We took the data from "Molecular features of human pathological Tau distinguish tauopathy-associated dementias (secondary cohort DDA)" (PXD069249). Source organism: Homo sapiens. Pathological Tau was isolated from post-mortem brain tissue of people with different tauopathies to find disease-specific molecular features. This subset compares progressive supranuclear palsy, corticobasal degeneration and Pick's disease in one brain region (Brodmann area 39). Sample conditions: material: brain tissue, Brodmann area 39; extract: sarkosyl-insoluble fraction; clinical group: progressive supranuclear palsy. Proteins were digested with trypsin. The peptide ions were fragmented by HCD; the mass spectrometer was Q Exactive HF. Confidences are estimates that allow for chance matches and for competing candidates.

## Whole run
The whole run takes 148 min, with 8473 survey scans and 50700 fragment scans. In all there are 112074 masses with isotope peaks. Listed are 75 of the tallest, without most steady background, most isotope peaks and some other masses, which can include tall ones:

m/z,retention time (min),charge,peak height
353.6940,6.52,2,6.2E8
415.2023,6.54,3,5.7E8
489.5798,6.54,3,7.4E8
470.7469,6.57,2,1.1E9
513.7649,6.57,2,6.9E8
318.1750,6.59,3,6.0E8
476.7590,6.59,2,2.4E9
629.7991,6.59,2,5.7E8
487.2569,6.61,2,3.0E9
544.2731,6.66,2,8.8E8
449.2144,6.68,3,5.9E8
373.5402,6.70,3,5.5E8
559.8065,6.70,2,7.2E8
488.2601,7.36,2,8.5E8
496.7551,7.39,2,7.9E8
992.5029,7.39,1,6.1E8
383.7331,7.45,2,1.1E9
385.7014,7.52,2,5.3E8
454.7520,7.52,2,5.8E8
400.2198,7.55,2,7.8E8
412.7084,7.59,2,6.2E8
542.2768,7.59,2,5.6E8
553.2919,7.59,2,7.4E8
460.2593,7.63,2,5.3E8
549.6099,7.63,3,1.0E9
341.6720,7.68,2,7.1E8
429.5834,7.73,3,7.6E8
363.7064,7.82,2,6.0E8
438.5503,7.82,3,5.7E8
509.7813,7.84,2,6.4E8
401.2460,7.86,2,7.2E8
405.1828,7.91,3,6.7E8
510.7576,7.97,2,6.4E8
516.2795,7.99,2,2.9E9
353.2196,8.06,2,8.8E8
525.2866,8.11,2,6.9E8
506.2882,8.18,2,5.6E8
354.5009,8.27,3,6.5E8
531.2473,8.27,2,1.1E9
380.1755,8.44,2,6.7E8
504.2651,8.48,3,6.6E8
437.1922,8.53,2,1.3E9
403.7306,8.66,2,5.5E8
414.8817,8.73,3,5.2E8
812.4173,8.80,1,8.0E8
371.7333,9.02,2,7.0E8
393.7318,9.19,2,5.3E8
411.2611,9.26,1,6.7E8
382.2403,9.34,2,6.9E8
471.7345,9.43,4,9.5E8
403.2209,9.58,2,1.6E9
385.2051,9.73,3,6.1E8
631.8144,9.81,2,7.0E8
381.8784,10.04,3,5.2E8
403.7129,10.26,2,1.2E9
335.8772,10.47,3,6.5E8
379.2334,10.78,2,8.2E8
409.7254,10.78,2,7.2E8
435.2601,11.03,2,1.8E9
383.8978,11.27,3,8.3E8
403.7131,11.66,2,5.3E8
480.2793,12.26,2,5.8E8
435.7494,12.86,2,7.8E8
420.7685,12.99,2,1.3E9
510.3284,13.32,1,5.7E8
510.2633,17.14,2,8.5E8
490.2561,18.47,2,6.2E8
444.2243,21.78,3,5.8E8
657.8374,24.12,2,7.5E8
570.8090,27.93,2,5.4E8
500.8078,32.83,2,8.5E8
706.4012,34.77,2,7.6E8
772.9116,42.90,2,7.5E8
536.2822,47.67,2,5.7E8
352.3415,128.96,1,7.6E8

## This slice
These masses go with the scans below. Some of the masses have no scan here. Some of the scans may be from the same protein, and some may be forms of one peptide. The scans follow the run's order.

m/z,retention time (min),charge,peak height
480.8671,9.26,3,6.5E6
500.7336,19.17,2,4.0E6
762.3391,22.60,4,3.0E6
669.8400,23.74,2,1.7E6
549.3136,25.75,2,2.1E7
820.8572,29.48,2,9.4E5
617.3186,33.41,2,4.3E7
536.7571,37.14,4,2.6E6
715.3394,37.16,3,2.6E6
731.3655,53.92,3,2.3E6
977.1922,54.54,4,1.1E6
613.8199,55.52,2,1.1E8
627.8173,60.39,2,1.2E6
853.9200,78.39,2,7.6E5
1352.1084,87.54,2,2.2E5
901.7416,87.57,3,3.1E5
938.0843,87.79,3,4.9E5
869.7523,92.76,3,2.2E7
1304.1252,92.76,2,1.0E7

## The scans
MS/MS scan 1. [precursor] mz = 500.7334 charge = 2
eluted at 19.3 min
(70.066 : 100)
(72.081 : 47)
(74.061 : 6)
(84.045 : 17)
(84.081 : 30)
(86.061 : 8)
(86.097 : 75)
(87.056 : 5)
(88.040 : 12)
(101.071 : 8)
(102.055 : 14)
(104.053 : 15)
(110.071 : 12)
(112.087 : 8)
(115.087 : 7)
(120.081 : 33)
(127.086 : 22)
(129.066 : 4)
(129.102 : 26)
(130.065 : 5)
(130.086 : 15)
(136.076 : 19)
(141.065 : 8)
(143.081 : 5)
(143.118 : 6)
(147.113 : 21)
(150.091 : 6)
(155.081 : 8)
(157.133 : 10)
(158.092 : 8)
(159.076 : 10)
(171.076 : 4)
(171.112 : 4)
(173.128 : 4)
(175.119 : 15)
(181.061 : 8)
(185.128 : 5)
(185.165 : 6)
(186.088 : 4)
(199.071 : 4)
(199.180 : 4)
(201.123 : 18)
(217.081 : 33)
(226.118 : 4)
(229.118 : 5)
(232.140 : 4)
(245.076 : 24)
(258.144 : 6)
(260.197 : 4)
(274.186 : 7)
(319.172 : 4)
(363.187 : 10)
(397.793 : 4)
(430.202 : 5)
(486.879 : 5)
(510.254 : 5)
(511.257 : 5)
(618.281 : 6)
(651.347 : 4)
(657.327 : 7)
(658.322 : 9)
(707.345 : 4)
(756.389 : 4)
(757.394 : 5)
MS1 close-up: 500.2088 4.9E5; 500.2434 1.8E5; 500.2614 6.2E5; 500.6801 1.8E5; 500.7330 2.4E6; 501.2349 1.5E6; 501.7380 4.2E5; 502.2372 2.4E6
Rank 1: DEVFFSEK
Probability correct: 90%
Other contenders: nothing close
Source protein: Proteasome subunit alpha type-4 (PSMA4, P25789)
Fragment assignments:
- 72.081: immonium V
- 84.045: immonium E-H2O
- 84.081: immonium K-NH3
- 88.040: a1+
- 102.055: immonium E
- 120.081: immonium F
- 129.102: y1-H2O+
- 130.086: y1-NH3+
- 147.113: y1+
- 217.081: a2+
- 245.076: b2+
- 258.144: y2-H2O+
- 363.187: y3+
- 510.254: y4+
- 657.327: y5+
- 756.389: y6+

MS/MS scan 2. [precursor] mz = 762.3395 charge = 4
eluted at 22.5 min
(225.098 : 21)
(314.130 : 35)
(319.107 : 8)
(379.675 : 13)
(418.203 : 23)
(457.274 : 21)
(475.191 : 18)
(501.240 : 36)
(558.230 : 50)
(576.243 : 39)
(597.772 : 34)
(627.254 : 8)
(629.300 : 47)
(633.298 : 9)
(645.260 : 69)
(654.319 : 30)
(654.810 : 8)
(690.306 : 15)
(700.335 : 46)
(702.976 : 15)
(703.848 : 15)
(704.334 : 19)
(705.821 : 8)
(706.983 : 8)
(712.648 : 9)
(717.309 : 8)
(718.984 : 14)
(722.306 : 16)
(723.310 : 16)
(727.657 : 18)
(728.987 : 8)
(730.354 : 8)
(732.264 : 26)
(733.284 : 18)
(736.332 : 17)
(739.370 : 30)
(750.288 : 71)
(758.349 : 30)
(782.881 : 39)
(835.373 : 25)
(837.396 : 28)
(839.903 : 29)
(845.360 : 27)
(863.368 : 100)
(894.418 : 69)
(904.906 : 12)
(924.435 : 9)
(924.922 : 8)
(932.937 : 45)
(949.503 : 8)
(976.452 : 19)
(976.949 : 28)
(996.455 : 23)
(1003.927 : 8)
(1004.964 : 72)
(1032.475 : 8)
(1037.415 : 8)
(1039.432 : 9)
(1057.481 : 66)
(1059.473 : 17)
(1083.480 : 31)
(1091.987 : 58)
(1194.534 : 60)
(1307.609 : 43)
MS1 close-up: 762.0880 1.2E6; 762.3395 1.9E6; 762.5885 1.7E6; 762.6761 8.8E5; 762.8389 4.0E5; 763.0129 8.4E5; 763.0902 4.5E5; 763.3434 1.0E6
Rank 1: HSSYTC(pam)IC(pam)GSGENSAVLHYGHAGAPNDR via the M+1 peak
Probability correct: 99%
Other contenders: nothing close
Source protein: Xaa-Pro dipeptidase (PEPD, P12955)
Fragment assignments:
- 225.098: b2+
- 319.107: internal C(pam)GS
- 475.191: b4+
- 501.240: y4+
- 558.230: b5-H2O+
- 576.243: b5+
- 597.772: y11++
- 629.300: y6+
- 654.319: y12++
- 700.335: y7+
- 703.848: y13++
- 730.354: y14-H2O++
- 739.370: y14++
- 750.288: b6+
- 782.881: y15++
- 835.373: a7+
- 837.396: y8+
- 839.903: y16++
- 845.360: b7-H2O+
- 863.368: b7+
- 894.418: y9+
- 932.937: y18++
- 976.452: y19++
- 976.949: y19++ 13C
- 996.455: y20-NH3++
- 1004.964: y20++
- 1037.415: b8+
- 1057.481: y10+
- 1083.480: y21-NH3++
- 1091.987: y21++
- 1194.534: y11+
- 1307.609: y12+

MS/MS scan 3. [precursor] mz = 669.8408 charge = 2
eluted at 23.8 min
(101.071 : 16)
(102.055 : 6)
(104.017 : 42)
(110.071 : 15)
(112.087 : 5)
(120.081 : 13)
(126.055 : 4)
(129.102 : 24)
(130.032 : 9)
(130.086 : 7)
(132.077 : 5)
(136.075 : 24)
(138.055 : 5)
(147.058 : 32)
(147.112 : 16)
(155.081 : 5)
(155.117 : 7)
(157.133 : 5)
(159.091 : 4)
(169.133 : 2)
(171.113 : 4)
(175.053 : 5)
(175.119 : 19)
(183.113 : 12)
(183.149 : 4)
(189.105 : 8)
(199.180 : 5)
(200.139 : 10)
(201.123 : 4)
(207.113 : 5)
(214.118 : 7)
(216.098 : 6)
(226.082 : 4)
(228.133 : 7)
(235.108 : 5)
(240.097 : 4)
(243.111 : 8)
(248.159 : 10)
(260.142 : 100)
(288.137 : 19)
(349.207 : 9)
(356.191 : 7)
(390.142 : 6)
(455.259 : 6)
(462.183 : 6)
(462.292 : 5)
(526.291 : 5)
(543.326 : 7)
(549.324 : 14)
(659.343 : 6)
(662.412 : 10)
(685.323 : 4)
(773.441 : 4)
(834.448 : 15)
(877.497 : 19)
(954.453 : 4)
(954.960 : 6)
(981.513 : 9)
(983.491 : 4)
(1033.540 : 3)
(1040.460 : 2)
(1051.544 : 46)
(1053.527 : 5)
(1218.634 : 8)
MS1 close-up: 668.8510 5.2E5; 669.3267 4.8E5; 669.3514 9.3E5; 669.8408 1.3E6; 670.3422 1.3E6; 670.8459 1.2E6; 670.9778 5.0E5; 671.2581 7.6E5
Rank 1: C(pam)IC(pam)SQLSLTTK
Probability correct: 99%
Other contenders: nothing close
Source protein: Secernin-1 (SCRN1, Q12765)
Fragment assignments:
- 101.071: immonium Q
- 129.102: y1-H2O+
- 130.086: y1-NH3+
- 147.058: a1+
- 147.112: y1+
- 183.113: internal LS-H2O
- 201.123: internal LS
- 216.098: internal SQ
- 248.159: y2+
- 260.142: a2+
- 288.137: b2+
- 349.207: y3+
- 390.142: internal C(pam)SQ
- 462.183: b3+
- 462.292: y4+
- 549.324: y5+
- 662.412: y6+
- 773.441: y7-NH3+
- 877.497: y8+
- 1033.540: y9-H2O+
- 1051.544: y9+

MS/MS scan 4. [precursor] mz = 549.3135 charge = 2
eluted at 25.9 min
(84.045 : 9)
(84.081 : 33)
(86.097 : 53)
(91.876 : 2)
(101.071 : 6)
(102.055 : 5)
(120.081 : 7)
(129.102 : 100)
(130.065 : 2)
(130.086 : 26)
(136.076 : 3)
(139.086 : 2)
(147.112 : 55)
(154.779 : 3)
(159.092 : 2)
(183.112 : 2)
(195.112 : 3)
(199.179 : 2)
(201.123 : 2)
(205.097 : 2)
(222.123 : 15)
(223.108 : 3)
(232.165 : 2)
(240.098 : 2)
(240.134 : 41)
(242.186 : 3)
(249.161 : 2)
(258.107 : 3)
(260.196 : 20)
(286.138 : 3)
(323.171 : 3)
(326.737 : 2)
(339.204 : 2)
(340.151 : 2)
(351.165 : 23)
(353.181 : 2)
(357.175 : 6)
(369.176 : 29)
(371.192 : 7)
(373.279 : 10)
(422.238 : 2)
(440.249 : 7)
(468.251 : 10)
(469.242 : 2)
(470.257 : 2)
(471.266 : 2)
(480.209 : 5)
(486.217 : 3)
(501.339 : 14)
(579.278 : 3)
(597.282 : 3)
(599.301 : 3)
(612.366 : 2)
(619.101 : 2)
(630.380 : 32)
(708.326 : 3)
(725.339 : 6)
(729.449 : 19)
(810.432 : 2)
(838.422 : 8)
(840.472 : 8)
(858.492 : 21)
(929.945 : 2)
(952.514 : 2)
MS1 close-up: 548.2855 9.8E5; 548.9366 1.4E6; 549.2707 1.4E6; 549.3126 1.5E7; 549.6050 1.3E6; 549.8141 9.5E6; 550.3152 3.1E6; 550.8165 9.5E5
Rank 1: (pyro)-QKEVEQLIK
Probability correct: 99%
Other contenders: nothing close
Source protein: Proteasome subunit alpha type-4 (PSMA4, P25789)
Fragment assignments:
- 84.045: a1+
- 84.081: immonium K-NH3
- 86.097: immonium L/I
- 101.071: immonium Q
- 102.055: immonium E
- 129.102: y1-H2O+
- 130.086: y1-NH3+
- 147.112: y1+
- 222.123: b2-H2O+
- 223.108: b2-NH3+
- 240.098: internal EQ-H2O
- 240.134: b2+
- 242.186: y2-H2O+
- 258.107: internal EQ
- 260.196: y2+
- 351.165: b3-H2O+
- 353.181: internal EQL-H2O
- 357.175: internal VEQ
- 369.176: b3+
- 371.192: internal EQL
- 373.279: y3+
- 470.257: internal VEQL
- 486.217: internal EVEQ
- 501.339: y4+
- 579.278: b5-H2O+
- 597.282: b5+
- 612.366: y5-H2O+
- 630.380: y5+
- 725.339: b6+
- 729.449: y6+
- 810.432: a7+
- 838.422: b7+
- 858.492: y7+

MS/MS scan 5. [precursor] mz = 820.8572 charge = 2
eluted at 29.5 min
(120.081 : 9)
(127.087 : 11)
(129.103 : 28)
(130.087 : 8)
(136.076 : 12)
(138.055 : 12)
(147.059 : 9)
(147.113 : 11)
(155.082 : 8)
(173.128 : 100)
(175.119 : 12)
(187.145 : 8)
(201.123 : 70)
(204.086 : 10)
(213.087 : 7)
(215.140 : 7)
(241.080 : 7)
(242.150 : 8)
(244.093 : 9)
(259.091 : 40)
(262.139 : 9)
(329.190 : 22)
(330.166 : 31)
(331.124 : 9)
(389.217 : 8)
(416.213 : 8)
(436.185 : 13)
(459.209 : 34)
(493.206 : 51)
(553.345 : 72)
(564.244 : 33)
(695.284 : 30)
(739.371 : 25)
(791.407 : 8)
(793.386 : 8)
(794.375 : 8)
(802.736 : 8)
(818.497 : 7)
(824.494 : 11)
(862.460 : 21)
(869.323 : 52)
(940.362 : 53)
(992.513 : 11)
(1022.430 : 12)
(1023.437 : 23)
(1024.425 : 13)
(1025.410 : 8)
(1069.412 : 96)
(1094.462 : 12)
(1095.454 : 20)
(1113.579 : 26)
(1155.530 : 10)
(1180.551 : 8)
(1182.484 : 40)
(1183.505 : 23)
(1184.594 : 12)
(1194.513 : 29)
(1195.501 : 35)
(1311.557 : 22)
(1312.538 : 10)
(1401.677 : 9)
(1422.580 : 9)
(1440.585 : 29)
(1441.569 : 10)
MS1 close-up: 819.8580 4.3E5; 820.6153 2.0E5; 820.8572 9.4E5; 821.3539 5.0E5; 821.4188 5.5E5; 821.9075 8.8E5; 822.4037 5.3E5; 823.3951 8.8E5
Rank 1: TVEEIEAC(pam)MAGC(pam)DK
Probability correct: 90%
Other contenders: nothing close
Source protein: Xaa-Pro dipeptidase (PEPD, P12955)
Fragment assignments:
- 129.103: y1-H2O+
- 130.087: y1-NH3+
- 147.113: y1+
- 173.128: a2+
- 201.123: b2+
- 241.080: internal EE-H2O
- 259.091: internal EE
- 262.139: y2+
- 330.166: b3+
- 436.185: y3+
- 459.209: b4+
- 493.206: y4+
- 564.244: y5+
- 695.284: y6+
- 869.323: y7+
- 940.362: y8+
- 1069.412: y9+
- 1182.484: y10+
- 1311.557: y11+
- 1422.580: y12-H2O+
- 1440.585: y12+

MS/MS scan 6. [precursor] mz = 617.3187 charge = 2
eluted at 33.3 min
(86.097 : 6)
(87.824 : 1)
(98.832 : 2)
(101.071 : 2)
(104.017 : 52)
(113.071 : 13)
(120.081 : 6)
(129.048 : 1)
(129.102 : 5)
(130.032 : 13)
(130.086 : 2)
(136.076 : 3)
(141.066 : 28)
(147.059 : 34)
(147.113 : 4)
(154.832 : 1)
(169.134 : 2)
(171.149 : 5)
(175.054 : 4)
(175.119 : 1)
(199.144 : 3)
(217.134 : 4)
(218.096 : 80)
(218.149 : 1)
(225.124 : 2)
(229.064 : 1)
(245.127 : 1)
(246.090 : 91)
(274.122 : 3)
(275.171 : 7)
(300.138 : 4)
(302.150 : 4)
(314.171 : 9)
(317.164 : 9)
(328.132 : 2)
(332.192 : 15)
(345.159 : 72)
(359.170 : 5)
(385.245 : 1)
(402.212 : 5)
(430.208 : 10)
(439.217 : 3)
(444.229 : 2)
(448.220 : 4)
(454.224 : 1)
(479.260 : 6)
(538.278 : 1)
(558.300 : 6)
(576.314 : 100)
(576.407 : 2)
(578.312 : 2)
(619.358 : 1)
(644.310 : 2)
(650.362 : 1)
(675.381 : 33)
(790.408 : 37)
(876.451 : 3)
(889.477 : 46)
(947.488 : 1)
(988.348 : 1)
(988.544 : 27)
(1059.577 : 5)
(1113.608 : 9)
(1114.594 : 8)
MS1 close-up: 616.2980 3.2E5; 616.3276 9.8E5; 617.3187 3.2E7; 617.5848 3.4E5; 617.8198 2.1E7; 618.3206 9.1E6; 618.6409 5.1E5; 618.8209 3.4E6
Rank 1: C(pam)AVVDVPFGGAK
Probability correct: 99%
Other contenders: nothing close
Source protein: Glutamate dehydrogenase 1, mitochondrial (GLUD1, P00367) (or a close relative)
Fragment assignments:
- 120.081: immonium F
- 129.102: y1-H2O+
- 130.086: y1-NH3+
- 147.059: a1+
- 147.113: y1+
- 171.149: internal VV-CO
- 199.144: internal VV
- 217.134: internal PF-CO
- 218.096: a2+
- 218.149: y2+
- 245.127: internal PF
- 246.090: b2+
- 275.171: y3+
- 302.150: internal PFG
- 314.171: internal VVD
- 317.164: a3+
- 332.192: y4+
- 345.159: b3+
- 359.170: internal PFGG
- 430.208: internal PFGGA
- 444.229: b4+
- 479.260: y5+
- 576.314: y6+
- 675.381: y7+
- 790.408: y8+
- 889.477: y9+
- 988.544: y10+
- 1059.577: y11+

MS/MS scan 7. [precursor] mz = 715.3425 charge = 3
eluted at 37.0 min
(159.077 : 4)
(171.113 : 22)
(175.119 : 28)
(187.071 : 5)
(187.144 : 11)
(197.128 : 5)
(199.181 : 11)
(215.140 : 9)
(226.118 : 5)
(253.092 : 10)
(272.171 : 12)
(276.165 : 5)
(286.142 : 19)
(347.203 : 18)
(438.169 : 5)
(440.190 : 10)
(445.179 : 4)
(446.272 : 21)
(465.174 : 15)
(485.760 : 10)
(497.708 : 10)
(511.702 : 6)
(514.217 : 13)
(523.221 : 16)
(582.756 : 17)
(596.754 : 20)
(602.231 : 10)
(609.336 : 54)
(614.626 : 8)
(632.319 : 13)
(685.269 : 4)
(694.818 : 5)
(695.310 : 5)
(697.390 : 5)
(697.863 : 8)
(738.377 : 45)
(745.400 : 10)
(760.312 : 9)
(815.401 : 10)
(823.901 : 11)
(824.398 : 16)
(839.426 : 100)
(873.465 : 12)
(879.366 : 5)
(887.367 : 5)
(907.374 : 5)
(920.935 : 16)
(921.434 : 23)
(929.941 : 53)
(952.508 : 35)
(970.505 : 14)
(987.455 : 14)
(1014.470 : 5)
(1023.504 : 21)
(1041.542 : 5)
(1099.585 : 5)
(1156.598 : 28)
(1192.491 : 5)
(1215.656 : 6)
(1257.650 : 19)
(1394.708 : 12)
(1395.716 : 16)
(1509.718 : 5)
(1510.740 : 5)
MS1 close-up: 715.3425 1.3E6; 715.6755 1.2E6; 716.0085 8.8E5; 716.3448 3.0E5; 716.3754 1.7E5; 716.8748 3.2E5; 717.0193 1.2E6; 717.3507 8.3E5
Rank 1: VADPDHDHTGFLTEYVATR
Probability correct: 99%
Other contenders: nothing close
Source protein: Mitogen-activated protein kinase 1 (MAPK1, P28482)
Fragment assignments:
- 159.077: internal TG
- 171.113: b2+
- 175.119: y1+
- 187.071: internal AD
- 187.144: internal LT-CO
- 197.128: internal LT-H2O
- 215.140: internal LT
- 253.092: internal DH
- 276.165: y2+
- 286.142: b3+
- 347.203: y3+
- 446.272: y4+
- 465.174: internal DPDH
- 514.217: b10-H2O++
- 523.221: b10++
- 596.754: b11++
- 602.231: internal PDHDH
- 609.336: y5+
- 694.818: b13-H2O++
- 697.863: y12++
- 738.377: y6+
- 823.901: y14++
- 824.398: y14++ 13C
- 839.426: y7+
- 887.367: b8+
- 920.935: y16-H2O++
- 921.434: y16-NH3++
- 929.941: y16++
- 952.508: y8+
- 987.455: y17++
- 1099.585: y9+
- 1156.598: y10+
- 1192.491: b11+
- 1257.650: y11+
- 1394.708: y12+
- 1395.716: y12+ 13C

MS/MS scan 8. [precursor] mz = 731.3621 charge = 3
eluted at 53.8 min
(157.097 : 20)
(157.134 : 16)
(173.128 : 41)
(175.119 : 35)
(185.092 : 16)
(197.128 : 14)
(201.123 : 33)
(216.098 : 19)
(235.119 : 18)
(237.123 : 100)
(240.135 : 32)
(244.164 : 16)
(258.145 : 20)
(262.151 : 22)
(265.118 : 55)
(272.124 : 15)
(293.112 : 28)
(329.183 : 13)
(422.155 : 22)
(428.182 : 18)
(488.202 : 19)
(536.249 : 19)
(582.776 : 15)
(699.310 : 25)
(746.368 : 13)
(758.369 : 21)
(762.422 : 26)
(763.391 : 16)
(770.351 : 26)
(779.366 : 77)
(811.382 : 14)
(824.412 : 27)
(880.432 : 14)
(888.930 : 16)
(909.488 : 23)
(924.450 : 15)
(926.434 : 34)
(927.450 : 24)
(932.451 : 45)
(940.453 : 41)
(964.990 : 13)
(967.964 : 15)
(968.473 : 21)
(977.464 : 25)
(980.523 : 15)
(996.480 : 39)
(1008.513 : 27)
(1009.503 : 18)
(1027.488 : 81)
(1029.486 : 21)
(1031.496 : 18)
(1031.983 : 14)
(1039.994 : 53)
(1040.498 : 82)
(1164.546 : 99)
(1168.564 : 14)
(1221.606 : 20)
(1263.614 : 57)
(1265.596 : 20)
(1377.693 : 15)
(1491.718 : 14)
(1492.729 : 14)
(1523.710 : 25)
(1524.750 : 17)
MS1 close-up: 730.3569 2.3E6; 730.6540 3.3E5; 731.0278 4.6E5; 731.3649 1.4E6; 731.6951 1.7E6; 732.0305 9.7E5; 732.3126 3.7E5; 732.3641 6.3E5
Rank 1: ISGASEK(fo)DIVHSGLAYTMER
Probability correct: 80%
Other contenders: ISGAS(fo)EKDIVHSGLAYTMER (prob. 10%)
Too few site-determining ions to place the modification firmly.
Source protein: Glutamate dehydrogenase 1, mitochondrial (GLUD1, P00367)
Fragment assignments for the first candidate:
- 173.128: a2+
- 175.119: y1+
- 201.123: b2+
- 216.098: internal SGA
- 237.123: internal YT-CO
- 240.135: b3-H2O+
- 258.145: b3+
- 265.118: internal YT
- 272.124: internal K(fo)D
- 329.183: b4+
- 488.202: internal SEK(fo)D
- 536.249: y4+
- 582.776: y10++
- 699.310: y5+
- 746.368: y13++
- 770.351: y6+
- 824.412: y14++
- 888.930: y15++
- 932.451: y16++
- 940.453: y8+
- 967.964: y17++
- 968.473: y17++ 13C
- 996.480: y18++
- 1027.488: y9+
- 1039.994: y19++
- 1040.498: y19++ 13C
- 1164.546: y10+
- 1263.614: y11+
- 1491.718: y13+
- 1492.729: y13+ 13C

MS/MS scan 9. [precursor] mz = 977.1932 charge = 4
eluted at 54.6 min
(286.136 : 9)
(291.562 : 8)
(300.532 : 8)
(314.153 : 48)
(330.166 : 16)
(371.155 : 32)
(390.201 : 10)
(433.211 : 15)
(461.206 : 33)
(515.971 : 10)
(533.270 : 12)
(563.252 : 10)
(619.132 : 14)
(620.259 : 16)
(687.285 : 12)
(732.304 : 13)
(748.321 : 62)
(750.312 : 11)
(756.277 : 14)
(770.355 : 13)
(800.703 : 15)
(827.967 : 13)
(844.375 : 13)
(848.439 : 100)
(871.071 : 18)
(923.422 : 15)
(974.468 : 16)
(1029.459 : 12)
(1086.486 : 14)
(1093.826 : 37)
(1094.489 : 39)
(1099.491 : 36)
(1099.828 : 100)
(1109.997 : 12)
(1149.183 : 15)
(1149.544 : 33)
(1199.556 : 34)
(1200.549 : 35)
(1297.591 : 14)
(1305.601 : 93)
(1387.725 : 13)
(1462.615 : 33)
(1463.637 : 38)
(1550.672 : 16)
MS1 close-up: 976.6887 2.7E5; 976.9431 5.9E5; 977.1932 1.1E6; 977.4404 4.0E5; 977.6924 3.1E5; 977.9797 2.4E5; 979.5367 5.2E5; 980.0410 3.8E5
Rank 1: MSLEFPTGDSTQPN(deam)GGLSHTGTPKPSGVQMDQPC(pam)C(pam)R via the M+2 peak
Probability correct: 85%
Other contenders: nothing close
Source protein: Endophilin-A1 (SH3GL2, Q99962)
Fragment assignments:
- 314.153: b3-H2O+
- 330.166: internal SLE
- 371.155: internal PTGD
- 390.201: internal LEF
- 433.211: a4+
- 461.206: b4+
- 563.252: y14+++
- 620.259: y4+
- 748.321: y5+
- 844.375: y14++
- 923.422: y16++
- 1099.491: y31+++
- 1099.828: y31+++ 13C
- 1199.556: y22++
- 1305.601: y24++
- 1462.615: y12+
- 1463.637: y27++

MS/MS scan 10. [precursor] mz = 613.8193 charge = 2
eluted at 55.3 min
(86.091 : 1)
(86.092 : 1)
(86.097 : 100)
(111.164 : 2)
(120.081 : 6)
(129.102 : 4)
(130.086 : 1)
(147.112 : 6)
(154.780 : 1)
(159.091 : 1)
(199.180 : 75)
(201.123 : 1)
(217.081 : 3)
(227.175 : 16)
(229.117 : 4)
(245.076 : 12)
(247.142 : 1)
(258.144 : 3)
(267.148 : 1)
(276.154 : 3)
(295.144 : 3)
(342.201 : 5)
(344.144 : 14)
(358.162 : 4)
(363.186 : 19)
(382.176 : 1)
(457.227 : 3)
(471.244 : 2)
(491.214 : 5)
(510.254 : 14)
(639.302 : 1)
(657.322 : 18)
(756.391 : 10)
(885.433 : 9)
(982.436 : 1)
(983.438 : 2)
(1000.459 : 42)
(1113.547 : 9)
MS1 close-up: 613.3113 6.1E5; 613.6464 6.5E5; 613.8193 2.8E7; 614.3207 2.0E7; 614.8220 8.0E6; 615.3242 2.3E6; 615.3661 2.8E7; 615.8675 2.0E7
Compared with scan 1, the neutral mass is about 226.17 Da heavier. Recurring here: scan 1's y1+, y3+, y4+, y5+ and y6+. Shifted by that mass: scan 1's b2+ to 471.244 (b4+ here).
Rank 1: LLDEVFFSEK
Probability correct: 99%
Other contenders: nothing close
Source protein: Proteasome subunit alpha type-4 (PSMA4, P25789)
Fragment assignments:
- 86.097: immonium L/I
- 120.081: immonium F
- 129.102: y1-H2O+
- 130.086: y1-NH3+
- 147.112: y1+
- 199.180: a2+
- 201.123: internal LD-CO
- 217.081: internal SE
- 227.175: b2+
- 229.117: internal LD
- 245.076: internal DE
- 247.142: internal VF
- 258.144: y2-H2O+
- 267.148: internal FF-CO
- 276.154: y2+
- 295.144: internal FF
- 342.201: b3+
- 344.144: internal DEV
- 358.162: internal LDE
- 363.186: y3+
- 382.176: internal FFS
- 457.227: internal LDEV
- 471.244: b4+
- 491.214: internal DEVF
- 510.254: y4+
- 657.322: y5+
- 756.391: y6+
- 885.433: y7+
- 983.438: y8-NH3+
- 1000.459: y8+
- 1113.547: y9+

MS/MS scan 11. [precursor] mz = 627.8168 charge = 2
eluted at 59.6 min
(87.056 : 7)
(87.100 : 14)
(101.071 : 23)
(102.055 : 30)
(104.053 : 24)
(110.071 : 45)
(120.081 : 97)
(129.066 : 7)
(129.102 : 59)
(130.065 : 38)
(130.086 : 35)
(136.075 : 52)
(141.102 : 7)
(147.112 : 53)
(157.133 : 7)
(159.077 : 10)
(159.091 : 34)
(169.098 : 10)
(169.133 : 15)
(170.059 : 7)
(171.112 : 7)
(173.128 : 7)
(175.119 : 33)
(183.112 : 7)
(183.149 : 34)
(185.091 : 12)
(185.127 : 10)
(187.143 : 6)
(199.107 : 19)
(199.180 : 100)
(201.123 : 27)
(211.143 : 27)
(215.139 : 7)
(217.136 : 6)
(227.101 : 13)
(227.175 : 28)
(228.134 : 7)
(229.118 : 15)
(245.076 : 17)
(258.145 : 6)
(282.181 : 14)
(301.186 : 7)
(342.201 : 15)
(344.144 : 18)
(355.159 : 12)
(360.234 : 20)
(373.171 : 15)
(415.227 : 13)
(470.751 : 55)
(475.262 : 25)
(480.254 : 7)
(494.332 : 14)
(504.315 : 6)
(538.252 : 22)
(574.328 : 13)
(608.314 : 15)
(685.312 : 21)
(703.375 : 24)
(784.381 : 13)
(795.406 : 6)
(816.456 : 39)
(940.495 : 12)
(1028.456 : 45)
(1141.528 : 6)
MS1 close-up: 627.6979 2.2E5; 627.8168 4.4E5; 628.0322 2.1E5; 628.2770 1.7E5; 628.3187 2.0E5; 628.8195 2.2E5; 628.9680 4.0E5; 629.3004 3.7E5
Against scan 10, the neutral mass is about 27.99 Da heavier. The peaks in common include scan 10's b2+, b3+ and y1+. Shifted by that mass: that scan's y4+ to 538.252, y5+ to 685.312, y6+ to 784.381, y8+ to 1028.456, y9+ to 1141.528.
Rank 1: LLDEVFFS(fo)EK
Probability correct: 90%
Other contenders: nothing close
Source protein: Proteasome subunit alpha type-4 (PSMA4, P25789)
Fragment assignments:
- 102.055: immonium E
- 120.081: immonium F
- 129.102: y1-H2O+
- 130.086: y1-NH3+
- 147.112: y1+
- 199.180: a2+
- 227.175: b2+
- 258.145: y2-H2O+
- 342.201: b3+
- 344.144: internal DEV
- 373.171: y3-H2O+
- 538.252: y4+
- 685.312: y5+
- 784.381: y6+
- 1028.456: y8+
- 1141.528: y9+

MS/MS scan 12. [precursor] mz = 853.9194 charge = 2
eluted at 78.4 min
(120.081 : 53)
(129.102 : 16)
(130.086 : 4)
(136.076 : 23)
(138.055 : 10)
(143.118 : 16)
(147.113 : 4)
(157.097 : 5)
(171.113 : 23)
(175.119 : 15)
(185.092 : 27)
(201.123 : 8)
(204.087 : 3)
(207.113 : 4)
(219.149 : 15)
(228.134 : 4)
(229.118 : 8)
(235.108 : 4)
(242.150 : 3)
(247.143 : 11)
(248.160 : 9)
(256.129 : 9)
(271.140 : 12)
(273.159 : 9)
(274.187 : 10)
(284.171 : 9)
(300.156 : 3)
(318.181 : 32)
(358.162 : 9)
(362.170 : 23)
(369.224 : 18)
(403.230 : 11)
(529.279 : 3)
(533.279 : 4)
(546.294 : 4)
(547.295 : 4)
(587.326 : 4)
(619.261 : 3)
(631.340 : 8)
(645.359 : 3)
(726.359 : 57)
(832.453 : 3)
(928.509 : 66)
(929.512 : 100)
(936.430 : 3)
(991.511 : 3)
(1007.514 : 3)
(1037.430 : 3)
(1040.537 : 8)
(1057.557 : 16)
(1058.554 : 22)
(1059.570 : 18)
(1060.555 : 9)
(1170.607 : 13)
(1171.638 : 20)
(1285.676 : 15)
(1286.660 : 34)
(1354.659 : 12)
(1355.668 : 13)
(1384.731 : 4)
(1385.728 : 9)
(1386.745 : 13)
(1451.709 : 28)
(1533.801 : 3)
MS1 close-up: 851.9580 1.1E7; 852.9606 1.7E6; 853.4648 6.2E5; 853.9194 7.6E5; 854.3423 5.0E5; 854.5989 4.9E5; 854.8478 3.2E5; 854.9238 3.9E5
Rank 1: (ac)-AAAPPSYC(pam)FVAFPPR
Probability correct: 99%
Other contenders: nothing close
Source protein: Secernin-1 (SCRN1, Q12765)
Fragment assignments:
- 120.081: immonium F
- 136.076: immonium Y
- 157.097: a2+
- 175.119: y1+
- 185.092: b2+
- 228.134: a3+
- 256.129: b3+
- 318.181: internal FVA
- 369.224: y3+
- 587.326: y5+
- 726.359: y12++
- 1007.514: y8+
- 1354.659: y11+
- 1355.668: y11+ 13C
- 1451.709: y12+

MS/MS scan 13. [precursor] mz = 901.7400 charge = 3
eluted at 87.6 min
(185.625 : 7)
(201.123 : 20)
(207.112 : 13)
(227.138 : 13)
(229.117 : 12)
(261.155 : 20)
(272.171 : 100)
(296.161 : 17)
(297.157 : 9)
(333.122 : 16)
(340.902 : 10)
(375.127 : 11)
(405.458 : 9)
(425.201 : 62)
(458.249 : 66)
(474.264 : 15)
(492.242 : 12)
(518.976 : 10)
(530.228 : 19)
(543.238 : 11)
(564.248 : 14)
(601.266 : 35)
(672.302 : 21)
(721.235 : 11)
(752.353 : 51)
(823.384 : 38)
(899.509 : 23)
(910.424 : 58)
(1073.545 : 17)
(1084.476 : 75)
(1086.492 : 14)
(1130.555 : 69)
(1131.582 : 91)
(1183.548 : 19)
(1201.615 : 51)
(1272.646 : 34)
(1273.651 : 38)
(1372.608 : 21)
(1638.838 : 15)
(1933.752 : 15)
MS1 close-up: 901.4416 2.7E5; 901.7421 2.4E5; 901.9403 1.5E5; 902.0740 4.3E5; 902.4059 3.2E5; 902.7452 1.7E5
Rank 1: YTNLSYIGEGAYGMVC(pam)SAYDNVNK
Probability correct: 90%
Other contenders: nothing close
Source protein: Mitogen-activated protein kinase 1 (MAPK1, P28482)
Fragment assignments:
- 261.155: y2+
- 333.122: internal C(pam)SA
- 474.264: y4+
- 492.242: b4+
- 752.353: y6+
- 823.384: y7+
- 910.424: y8+
- 1084.476: y9+
- 1183.548: y10+
- 1372.608: b13-NH3+

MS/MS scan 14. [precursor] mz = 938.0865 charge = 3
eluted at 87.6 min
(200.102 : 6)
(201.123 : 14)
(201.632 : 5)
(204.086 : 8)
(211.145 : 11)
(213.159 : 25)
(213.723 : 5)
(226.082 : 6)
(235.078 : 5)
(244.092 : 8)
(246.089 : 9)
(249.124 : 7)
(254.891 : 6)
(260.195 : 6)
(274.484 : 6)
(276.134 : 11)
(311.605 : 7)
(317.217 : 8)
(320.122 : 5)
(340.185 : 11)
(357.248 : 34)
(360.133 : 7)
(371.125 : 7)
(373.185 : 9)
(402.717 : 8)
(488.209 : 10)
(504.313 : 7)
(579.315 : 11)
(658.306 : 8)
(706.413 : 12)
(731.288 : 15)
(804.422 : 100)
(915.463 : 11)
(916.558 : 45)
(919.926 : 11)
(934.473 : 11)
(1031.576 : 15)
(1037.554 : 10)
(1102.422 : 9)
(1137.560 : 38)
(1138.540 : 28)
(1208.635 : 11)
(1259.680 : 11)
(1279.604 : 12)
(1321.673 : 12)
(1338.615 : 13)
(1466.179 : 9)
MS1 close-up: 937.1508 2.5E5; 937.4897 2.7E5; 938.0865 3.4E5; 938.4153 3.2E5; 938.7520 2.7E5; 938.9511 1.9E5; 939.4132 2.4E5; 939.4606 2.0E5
Rank 1: NMNC(pam)IEMGGNPLENSGFEPGAFDGLK
Probability correct: 90%
Other contenders: nothing close
Source protein: Biglycan (BGN, P21810)
Fragment assignments:
- 246.089: b2+
- 260.195: y2+
- 276.134: internal GAF
- 317.217: y3+
- 320.122: internal FDG
- 340.185: internal PLE
- 360.133: b3+
- 373.185: internal PGAF
- 402.717: y8++
- 488.209: internal PGAFD
- 579.315: y5+
- 804.422: y8+
- 915.463: y9-H2O+
- 1137.560: y11+
- 1338.615: y13+

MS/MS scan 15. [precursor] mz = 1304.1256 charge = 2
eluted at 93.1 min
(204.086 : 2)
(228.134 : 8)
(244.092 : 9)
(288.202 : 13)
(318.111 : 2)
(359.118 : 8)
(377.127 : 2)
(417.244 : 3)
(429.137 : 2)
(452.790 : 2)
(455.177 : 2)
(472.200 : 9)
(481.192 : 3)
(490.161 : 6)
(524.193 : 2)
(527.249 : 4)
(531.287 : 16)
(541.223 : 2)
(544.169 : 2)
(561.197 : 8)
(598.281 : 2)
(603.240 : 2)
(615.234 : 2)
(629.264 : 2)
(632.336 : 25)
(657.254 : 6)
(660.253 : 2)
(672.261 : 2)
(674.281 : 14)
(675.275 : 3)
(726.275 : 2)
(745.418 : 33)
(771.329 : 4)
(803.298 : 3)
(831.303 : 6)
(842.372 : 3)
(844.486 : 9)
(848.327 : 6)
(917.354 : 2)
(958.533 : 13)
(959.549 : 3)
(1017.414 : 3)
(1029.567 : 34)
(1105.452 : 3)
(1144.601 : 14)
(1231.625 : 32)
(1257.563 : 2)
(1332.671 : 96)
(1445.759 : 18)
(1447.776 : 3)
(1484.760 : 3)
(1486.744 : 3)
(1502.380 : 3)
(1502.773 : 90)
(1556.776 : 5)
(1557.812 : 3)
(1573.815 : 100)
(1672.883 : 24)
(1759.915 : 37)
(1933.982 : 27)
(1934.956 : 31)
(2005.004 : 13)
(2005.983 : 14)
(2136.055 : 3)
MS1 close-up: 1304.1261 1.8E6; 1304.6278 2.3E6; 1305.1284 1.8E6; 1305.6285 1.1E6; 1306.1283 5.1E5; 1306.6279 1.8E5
Rank 1: LNEDMAC(pam)SVAGITSDANVLTNELR
Probability correct: 99%
Other contenders: nothing close
Source protein: Proteasome subunit alpha type-4 (PSMA4, P25789)
Fragment assignments:
- 228.134: b2+
- 244.092: internal NE
- 288.202: y2+
- 318.111: internal DMA
- 359.118: internal NED
- 417.244: y3+
- 455.177: b4-NH3+
- 472.200: b4+
- 490.161: internal NEDM
- 531.287: y4+
- 603.240: b5+
- 632.336: y5+
- 657.254: b6-NH3+
- 674.281: b6+
- 745.418: y6+
- 831.303: b7-NH3+
- 844.486: y7+
- 848.327: b7+
- 917.354: b8-H2O+
- 958.533: y8+
- 1029.567: y9+
- 1144.601: y10+
- 1231.625: y11+
- 1257.563: b12-H2O+
- 1332.671: y12+
- 1445.759: y13+
- 1484.760: y14-H2O+
- 1502.773: y14+
- 1556.776: y15-NH3+
- 1573.815: y15+
- 1672.883: y16+
- 1759.915: y17+
- 2005.004: y19+
- 2136.055: y20+

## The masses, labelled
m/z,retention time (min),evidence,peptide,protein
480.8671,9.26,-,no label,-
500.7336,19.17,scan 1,DEVFFSEK,PSMA4
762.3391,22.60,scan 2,HSSYTC(pam)IC(pam)GSGENSAVLHYGHAGAPNDR via the M+1 peak,PEPD
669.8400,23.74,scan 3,C(pam)IC(pam)SQLSLTTK,SCRN1
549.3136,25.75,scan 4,(pyro)-QKEVEQLIK,PSMA4
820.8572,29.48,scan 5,TVEEIEAC(pam)MAGC(pam)DK,PEPD
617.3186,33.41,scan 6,C(pam)AVVDVPFGGAK,GLUD1 (or a close relative)
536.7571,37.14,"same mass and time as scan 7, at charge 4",VADPDHDHTGFLTEYVATR,MAPK1
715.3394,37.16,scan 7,VADPDHDHTGFLTEYVATR,MAPK1
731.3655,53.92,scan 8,ISGASEK(fo)DIVHSGLAYTMER (site uncertain),GLUD1
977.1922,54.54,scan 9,MSLEFPTGDSTQPN(deam)GGLSHTGTPKPSGVQMDQPC(pam)C(pam)R via the M+2 peak,SH3GL2
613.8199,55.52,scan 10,LLDEVFFSEK,PSMA4
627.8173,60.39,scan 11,LLDEVFFS(fo)EK,PSMA4
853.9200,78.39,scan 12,(ac)-AAAPPSYC(pam)FVAFPPR,SCRN1
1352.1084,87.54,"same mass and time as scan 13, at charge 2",YTNLSYIGEGAYGMVC(pam)SAYDNVNK,MAPK1
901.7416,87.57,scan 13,YTNLSYIGEGAYGMVC(pam)SAYDNVNK,MAPK1
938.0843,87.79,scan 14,NMNC(pam)IEMGGNPLENSGFEPGAFDGLK,BGN
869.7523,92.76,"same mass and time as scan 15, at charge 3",LNEDMAC(pam)SVAGITSDANVLTNELR,PSMA4
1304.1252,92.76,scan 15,LNEDMAC(pam)SVAGITSDANVLTNELR,PSMA4

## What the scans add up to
- Scans 1, 4, 10, 11 and 15: 4 peptides of Proteasome subunit alpha type-4 (PSMA4, P25789). These scans cover residues 55-64, 68-91 and 230-238 of its 261 residues.
- Scans 2 and 5: 2 peptides of Xaa-Pro dipeptidase (PEPD, P12955). These scans cover residues 238-265 and 471-484 of its 493 residues.
- Scans 3 and 12: 2 peptides of Secernin-1 (SCRN1, Q12765). These scans cover residues 2-16 and 186-196 of its 414 residues.
- Scans 6 and 8: 2 peptides of Glutamate dehydrogenase 1, mitochondrial (GLUD1, P00367). These scans cover residues 172-183 and 497-516 of its 558 residues. 1 of the peptides could also come from a close relative.
- Scans 7 and 13: 2 peptides of Mitogen-activated protein kinase 1 (MAPK1, P28482). These scans cover residues 25-48 and 173-191 of its 360 residues.